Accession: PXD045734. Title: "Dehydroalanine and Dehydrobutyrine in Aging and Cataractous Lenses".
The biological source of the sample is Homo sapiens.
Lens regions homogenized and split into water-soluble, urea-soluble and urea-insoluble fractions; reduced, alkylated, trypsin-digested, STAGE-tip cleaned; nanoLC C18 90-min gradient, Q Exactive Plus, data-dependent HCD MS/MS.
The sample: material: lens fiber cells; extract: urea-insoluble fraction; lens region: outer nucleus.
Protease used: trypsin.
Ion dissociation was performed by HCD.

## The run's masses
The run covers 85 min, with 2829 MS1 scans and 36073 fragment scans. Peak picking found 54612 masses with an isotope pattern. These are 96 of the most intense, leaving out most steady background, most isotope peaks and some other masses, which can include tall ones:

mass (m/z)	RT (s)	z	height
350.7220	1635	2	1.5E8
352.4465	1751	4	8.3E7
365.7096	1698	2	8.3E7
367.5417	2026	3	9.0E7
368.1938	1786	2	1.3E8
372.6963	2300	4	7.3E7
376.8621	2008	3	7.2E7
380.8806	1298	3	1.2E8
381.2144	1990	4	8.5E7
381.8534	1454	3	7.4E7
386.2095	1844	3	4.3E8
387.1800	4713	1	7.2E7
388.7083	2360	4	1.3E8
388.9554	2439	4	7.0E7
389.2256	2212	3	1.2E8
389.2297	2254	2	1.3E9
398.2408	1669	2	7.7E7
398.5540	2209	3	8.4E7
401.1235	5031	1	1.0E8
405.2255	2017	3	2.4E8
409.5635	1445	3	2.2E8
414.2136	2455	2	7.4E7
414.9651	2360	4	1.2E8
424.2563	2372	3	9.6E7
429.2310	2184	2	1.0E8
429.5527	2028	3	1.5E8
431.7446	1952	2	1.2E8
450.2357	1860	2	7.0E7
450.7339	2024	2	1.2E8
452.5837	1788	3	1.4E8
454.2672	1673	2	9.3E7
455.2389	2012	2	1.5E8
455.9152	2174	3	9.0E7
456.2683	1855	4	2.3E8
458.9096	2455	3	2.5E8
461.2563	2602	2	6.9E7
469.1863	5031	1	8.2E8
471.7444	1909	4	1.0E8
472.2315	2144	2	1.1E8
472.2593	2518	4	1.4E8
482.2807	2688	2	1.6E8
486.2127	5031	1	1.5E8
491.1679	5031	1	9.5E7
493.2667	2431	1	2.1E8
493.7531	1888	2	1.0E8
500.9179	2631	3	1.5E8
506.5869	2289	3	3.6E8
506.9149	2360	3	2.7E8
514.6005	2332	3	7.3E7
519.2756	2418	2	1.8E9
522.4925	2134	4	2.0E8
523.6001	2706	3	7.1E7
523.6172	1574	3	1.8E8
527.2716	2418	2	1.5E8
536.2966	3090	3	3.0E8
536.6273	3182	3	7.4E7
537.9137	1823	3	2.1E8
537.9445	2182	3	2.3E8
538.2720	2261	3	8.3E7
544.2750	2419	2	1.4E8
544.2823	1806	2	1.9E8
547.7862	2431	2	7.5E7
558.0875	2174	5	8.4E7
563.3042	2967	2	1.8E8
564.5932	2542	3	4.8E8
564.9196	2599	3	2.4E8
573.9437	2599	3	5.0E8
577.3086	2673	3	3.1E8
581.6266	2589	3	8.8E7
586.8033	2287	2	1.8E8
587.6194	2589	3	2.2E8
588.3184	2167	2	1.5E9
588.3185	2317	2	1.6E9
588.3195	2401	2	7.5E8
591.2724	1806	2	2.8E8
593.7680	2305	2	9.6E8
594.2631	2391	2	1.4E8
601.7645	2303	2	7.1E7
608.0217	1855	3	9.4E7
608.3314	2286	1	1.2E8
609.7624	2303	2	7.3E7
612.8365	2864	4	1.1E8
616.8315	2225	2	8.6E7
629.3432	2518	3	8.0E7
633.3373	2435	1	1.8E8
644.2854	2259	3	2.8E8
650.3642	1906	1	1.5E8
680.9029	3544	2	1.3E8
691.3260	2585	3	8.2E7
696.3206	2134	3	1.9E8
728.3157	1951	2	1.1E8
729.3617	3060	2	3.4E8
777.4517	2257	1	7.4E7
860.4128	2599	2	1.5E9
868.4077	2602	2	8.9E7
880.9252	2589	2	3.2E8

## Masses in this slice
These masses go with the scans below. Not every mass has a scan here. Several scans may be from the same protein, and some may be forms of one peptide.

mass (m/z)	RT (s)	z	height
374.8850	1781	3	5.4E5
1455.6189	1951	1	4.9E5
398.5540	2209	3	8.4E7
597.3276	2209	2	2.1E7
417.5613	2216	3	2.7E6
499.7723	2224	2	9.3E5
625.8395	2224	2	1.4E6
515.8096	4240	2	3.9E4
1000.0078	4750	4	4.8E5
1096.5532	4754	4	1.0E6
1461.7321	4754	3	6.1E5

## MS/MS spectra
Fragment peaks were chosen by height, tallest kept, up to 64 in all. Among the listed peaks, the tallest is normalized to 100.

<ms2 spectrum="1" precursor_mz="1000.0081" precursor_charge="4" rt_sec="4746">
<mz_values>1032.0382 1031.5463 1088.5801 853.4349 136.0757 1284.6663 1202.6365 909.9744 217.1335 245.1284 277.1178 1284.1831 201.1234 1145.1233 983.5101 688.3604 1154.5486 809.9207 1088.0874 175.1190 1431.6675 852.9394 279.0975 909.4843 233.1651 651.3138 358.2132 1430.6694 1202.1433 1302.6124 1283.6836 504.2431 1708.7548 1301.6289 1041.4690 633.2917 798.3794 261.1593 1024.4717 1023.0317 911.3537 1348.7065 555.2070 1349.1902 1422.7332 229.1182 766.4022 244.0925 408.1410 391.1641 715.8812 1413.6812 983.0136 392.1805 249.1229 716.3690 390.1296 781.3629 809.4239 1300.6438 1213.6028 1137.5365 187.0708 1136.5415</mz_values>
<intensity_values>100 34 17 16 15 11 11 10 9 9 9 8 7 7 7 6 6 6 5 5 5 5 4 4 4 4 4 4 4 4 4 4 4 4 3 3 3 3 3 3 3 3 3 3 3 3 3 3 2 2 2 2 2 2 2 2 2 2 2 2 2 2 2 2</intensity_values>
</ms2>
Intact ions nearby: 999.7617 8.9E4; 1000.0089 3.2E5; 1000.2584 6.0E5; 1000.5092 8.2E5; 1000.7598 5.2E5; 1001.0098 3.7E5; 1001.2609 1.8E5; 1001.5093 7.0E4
What each peak is: 136.08: imm(Y), 175.12: y1, 187.07: GE internal, 201.12: LS internal, 217.13: PF-CO internal, 229.12: DL internal, 233.17: a2, 244.09: DQ internal, 245.13: PF internal, 249.12: FE-CO internal, 261.16: b2, 277.12: FE internal, 279.10: YD internal, 358.21: LPF internal, 390.13: EYD-H2O internal, 391.16: FDQ internal, 392.18: YDL internal, 408.14: EYD internal, 504.24: b4, 555.21: FEYD internal, 651.31: b5, 688.36: y17+++, 715.88: y11++, 766.40: y12++, 781.36: b6-NH3, 798.38: b6, 809.92: y13++, 853.43: y14++, 909.97: y15++, 983.51: y16++, 1023.03: y17-H2O++, 1032.04: y17++, 1041.47: b9, 1088.58: y18++, 1136.54: b10-H2O, 1137.54: b10-NH3, 1145.12: y19++, 1154.55: b10, 1202.64: y20++, 1213.60: y9-NH3, 1284.18: y21++, 1300.64: y10-NH3, 1301.63: b11, 1348.71: y22++, 1430.67: b12, 1431.67: b12 iso1, 1708.75: b14
Proposed sequence: LFDQFFGEGLFEYDLLPFLSSTISPYYRQ(deam)SLFR
P(correct): 90%
Also possible: -
Protein: Alpha-crystallin A chain (CRYAA, P02489)

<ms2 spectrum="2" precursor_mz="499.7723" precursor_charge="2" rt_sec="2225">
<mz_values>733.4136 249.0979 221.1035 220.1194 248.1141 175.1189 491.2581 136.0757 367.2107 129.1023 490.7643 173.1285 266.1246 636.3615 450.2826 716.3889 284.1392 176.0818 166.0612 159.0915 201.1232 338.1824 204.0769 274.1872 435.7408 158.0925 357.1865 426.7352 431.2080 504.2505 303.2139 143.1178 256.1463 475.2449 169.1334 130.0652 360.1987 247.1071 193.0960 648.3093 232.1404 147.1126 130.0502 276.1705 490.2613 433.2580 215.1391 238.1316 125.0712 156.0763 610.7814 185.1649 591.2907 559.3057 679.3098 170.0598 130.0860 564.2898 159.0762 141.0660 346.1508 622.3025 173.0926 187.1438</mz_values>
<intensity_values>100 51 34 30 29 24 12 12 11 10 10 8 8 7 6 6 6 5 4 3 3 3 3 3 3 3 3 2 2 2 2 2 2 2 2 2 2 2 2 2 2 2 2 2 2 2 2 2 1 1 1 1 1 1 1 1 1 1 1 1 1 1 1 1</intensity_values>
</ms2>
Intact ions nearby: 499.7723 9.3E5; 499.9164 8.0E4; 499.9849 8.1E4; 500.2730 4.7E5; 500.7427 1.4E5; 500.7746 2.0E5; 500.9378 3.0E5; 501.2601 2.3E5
What each peak is: 158.09: y1-NH3, 159.09: imm(W), 175.12: y1, 238.13: a2, 248.11: b2-H2O, 249.10: b2-NH3, 256.15: PW-CO internal, 266.12: b2, 276.17: FK internal, 284.14: PW internal, 303.21: y2, 346.15: b3-NH3, 367.21: y5++, 431.21: PWF internal, 433.26: y3-NH3, 435.74: y6++, 450.28: y3, 490.76: prec-H2O++, 491.26: prec-NH3++, 559.31: PWFK internal, 636.36: y4, 716.39: y5-NH3, 733.41: y5
Proposed sequence: QHPWFKR
P(correct): 99%
Also possible: -
Protein: Alpha-crystallin A chain (CRYAA, P02489)

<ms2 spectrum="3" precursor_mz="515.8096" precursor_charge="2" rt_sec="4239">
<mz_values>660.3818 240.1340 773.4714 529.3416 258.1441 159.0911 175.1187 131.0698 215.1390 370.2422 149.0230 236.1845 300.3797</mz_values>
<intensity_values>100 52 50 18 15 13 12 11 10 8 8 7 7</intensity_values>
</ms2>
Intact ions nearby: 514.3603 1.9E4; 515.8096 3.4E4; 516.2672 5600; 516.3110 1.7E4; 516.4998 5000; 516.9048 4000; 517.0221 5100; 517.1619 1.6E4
What each peak is: 175.12: y1, 240.13: b2-H2O, 258.14: b2, 370.24: y3-NH3, 660.38: y5, 773.47: y6
Proposed sequence: EKILC(cam)VLR
P(correct): 75%
Also possible: -
Protein: Sperm-associated antigen 1 (SPAG1, Q07617), if the peptide is right

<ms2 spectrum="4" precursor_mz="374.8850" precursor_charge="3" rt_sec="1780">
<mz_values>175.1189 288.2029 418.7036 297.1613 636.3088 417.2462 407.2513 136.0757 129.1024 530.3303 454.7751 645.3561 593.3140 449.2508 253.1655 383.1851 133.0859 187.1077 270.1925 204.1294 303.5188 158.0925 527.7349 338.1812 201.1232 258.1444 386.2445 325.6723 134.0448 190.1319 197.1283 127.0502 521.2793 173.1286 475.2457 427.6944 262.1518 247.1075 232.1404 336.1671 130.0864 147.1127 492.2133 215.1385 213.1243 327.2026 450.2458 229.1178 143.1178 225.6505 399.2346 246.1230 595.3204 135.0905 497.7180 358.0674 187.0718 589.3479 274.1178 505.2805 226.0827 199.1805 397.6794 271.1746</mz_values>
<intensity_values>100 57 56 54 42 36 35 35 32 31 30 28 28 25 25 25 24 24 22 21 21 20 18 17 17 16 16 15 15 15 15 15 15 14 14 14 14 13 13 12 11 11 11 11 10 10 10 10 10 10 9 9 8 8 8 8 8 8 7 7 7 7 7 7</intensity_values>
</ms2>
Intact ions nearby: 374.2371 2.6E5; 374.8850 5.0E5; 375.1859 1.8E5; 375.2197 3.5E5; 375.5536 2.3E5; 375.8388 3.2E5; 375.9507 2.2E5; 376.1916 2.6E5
What each peak is: 158.09: y1-NH3, 175.12: y1, 204.13: b3++, 253.17: b2-NH3, 270.19: b2, 271.17: y2-NH3, 288.20: y2, 297.16: b5++, 399.23: y3-H2O, 407.25: b3, 417.25: y3, 505.28: y8++, 530.33: y4, 593.31: b5, 645.36: y5
Proposed sequence: LRHADLEIR
P(correct): 99%
Also possible: -
Protein: Major vault protein (MVP, Q14764)

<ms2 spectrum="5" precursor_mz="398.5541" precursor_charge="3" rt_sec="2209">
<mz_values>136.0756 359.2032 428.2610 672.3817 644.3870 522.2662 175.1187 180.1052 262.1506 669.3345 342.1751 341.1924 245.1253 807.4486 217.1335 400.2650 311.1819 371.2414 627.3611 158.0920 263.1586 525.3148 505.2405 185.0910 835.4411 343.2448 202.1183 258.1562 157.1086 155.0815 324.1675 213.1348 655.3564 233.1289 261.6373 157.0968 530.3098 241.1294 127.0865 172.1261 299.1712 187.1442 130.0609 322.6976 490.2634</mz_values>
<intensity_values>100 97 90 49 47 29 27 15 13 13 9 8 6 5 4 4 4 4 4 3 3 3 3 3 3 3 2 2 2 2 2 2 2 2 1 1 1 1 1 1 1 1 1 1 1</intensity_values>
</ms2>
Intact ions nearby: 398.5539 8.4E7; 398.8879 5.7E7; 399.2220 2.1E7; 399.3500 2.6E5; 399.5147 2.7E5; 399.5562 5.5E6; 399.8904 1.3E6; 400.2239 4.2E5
What each peak is: 127.09: GP-CO internal, 136.08: imm(Y), 155.08: GP internal, 157.10: PS-CO internal, 157.11: y1-H2O, 158.09: y1-NH3, 175.12: y1, 180.11: y3++, 185.09: PS internal, 241.13: b2-NH3, 245.13: y2-NH3, 258.16: b2, 261.64: y4++, 262.15: y2, 263.16: b5++, 341.19: y3-H2O, 342.18: y3-NH3, 343.24: a3, 359.20: y3, 371.24: b3, 400.27: a4, 428.26: b4, 505.24: y4-NH3, 522.27: y4, 525.31: b5, 644.39: a6, 655.36: b6-NH3, 669.33: y5, 672.38: b6, 807.45: a7, 835.44: b7
Proposed sequence: RTLGPFYPSR
P(correct): 99%
Also possible: -
Protein: Alpha-crystallin A chain (CRYAA, P02489)

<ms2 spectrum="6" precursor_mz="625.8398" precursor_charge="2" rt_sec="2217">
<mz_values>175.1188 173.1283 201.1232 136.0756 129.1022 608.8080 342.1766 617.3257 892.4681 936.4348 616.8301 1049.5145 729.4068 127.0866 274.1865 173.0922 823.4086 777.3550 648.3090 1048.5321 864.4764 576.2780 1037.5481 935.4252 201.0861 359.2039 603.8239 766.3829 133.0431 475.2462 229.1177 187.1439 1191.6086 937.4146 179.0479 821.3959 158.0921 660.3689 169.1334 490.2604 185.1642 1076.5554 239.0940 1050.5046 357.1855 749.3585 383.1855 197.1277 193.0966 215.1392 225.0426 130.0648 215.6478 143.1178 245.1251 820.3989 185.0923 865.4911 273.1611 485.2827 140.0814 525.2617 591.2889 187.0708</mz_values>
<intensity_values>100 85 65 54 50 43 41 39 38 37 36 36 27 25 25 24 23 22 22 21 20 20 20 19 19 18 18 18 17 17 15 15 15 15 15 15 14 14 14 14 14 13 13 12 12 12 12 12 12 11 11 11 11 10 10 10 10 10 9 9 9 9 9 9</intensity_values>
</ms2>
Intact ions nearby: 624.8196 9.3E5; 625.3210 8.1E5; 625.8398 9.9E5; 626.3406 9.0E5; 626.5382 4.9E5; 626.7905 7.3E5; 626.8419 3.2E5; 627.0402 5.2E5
Against scan 5, the neutral mass is about 57.02 Da heavier. The peaks in common include that scan's y1 and y3. Moved by the same mass: that scan's b4 to 485.28, b6 to 729.41, b7 to 892.47.
What each peak is: 136.08: imm(Y), 158.09: y1-NH3, 175.12: y1, 245.13: y2-NH3, 342.18: y3-NH3, 359.20: y3, 485.28: b4, 616.83: prec-H2O++, 617.33: prec-NH3++, 729.41: b6, 749.36: y6-NH3, 766.38: y6, 823.41: y7, 864.48: a7, 892.47: b7, 1037.55: y9, 1076.56: b9
Proposed sequence: (cam)-RTLGPFYPSR
P(correct): 70%
Also possible: -
Protein: Alpha-crystallin A chain (CRYAA, P02489), if the peptide is right

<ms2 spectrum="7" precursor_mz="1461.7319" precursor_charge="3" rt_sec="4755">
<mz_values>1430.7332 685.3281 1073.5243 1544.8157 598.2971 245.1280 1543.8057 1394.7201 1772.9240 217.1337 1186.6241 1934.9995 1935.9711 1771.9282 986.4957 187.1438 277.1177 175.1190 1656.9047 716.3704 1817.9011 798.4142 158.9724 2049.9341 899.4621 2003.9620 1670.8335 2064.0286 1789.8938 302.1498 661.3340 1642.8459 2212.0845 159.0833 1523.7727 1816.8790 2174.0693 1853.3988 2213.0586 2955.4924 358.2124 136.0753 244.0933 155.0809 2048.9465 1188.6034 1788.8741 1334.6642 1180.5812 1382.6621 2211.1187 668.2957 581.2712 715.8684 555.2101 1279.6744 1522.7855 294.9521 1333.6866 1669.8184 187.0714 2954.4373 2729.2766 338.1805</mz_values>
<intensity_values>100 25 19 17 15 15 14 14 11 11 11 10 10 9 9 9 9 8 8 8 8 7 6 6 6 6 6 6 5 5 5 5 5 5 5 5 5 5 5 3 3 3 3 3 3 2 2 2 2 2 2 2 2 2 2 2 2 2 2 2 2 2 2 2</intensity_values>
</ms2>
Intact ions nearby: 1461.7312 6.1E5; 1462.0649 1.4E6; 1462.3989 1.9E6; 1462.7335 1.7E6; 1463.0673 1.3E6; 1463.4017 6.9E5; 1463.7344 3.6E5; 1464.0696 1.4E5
What each peak is: 136.08: imm(Y), 155.08: GP internal, 175.12: y1, 187.07: GE internal, 187.14: a2, 217.13: PF-CO internal, 244.09: DQ internal, 245.13: PF internal, 277.12: FE internal, 302.15: GPF internal, 338.18: y2, 358.21: LPF internal, 555.21: FEYD internal, 581.27: y4-NH3, 598.30: y4, 661.33: b6-H2O, 668.30: y5-NH3, 685.33: y5, 715.87: y12++, 716.37: PSRLFD internal, 798.41: y6, 899.46: y7, 986.50: y8, 1073.52: y9, 1186.62: y10, 1279.67: b11, 1333.69: y11, 1394.72: b12, 1430.73: y12, 1522.79: b13, 1543.81: y13, 1544.82: y13 iso1, 1656.90: y14, 1669.82: b14, 1771.93: y15, 1772.92: y15 iso1, 1816.88: b15, 1935.00: y16, 2064.03: y17, 2211.12: y18
Proposed sequence: TLGPFYPSRLFDQFFGEGLFEYDLLPFLSSTISPYYR
P(correct): 99%
Also possible: -
Protein: Alpha-crystallin A chain (CRYAA, P02489)

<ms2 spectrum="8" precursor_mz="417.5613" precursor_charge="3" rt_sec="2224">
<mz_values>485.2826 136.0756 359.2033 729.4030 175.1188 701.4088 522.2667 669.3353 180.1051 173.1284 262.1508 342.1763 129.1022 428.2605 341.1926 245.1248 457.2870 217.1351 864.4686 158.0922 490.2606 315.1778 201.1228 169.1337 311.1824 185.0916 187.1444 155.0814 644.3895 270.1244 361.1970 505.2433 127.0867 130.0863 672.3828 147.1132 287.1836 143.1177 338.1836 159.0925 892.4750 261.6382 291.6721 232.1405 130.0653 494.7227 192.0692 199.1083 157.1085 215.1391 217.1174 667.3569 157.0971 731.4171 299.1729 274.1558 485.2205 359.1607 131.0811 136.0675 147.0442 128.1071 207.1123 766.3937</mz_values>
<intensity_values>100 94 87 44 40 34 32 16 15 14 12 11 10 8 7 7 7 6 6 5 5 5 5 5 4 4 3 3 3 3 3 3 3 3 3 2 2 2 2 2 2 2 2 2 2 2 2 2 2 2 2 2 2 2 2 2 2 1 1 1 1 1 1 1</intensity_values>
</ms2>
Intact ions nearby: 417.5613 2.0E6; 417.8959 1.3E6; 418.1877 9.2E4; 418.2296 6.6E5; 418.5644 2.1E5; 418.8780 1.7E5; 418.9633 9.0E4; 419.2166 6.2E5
Relative to scan 5, this peptide measures about 57.02 Da heavier. The peaks in common include that scan's y1, y2, y3, y3++, y4, y4++ and y5. Moved by the same mass, divided by the ion's charge: that scan's b2 to 315.18, b3 to 428.26, b4 to 485.28, b5++ to 291.67, b6 to 729.40.
What each peak is: 127.09: GP-CO internal, 136.08: imm(Y), 155.08: GP internal, 157.10: PS-CO internal, 157.11: y1-H2O, 158.09: b2++, 175.12: y1, 180.11: y3++, 185.09: PS internal, 187.14: TL-CO internal, 215.14: TL internal, 245.12: y2-NH3, 261.64: y4++, 262.15: y2, 287.18: a2, 291.67: b5++, 315.18: b2, 341.19: y3-H2O, 342.18: y3-NH3, 359.20: y3, 428.26: b3, 457.29: a4, 485.28: b4, 505.24: y4-NH3, 522.27: y4, 669.34: y5, 701.41: a6, 729.40: b6, 766.39: y6, 864.47: a7, 892.48: b7
Proposed sequence: (cam)-RTLGPFYPSR
P(correct): 70%
Also possible: -
Protein: Alpha-crystallin A chain (CRYAA, P02489), if the peptide is right

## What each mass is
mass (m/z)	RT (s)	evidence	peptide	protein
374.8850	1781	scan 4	LRHADLEIR	MVP
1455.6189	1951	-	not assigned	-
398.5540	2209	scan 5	RTLGPFYPSR	CRYAA
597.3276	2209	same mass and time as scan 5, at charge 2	RTLGPFYPSR	CRYAA
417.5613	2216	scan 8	(cam)-RTLGPFYPSR (uncertain)	CRYAA, if the peptide is right
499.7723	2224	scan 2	QHPWFKR	CRYAA
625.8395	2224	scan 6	(cam)-RTLGPFYPSR (uncertain)	CRYAA, if the peptide is right
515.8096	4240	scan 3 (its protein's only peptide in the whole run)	EKILC(cam)VLR (uncertain)	SPAG1, if the peptide is right (rests on one peptide)
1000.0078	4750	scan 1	LFDQFFGEGLFEYDLLPFLSSTISPYYRQ(deam)SLFR	CRYAA
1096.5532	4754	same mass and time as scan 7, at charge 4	TLGPFYPSRLFDQFFGEGLFEYDLLPFLSSTISPYYR	CRYAA
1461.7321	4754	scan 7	TLGPFYPSRLFDQFFGEGLFEYDLLPFLSSTISPYYR	CRYAA

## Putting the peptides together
- Scans 1, 2, 5 and 7: 4 peptides of Alpha-crystallin A chain (CRYAA, P02489). These scans cover residues 6-54 of its 173 residues. Scans 6 and 8 may belong here too.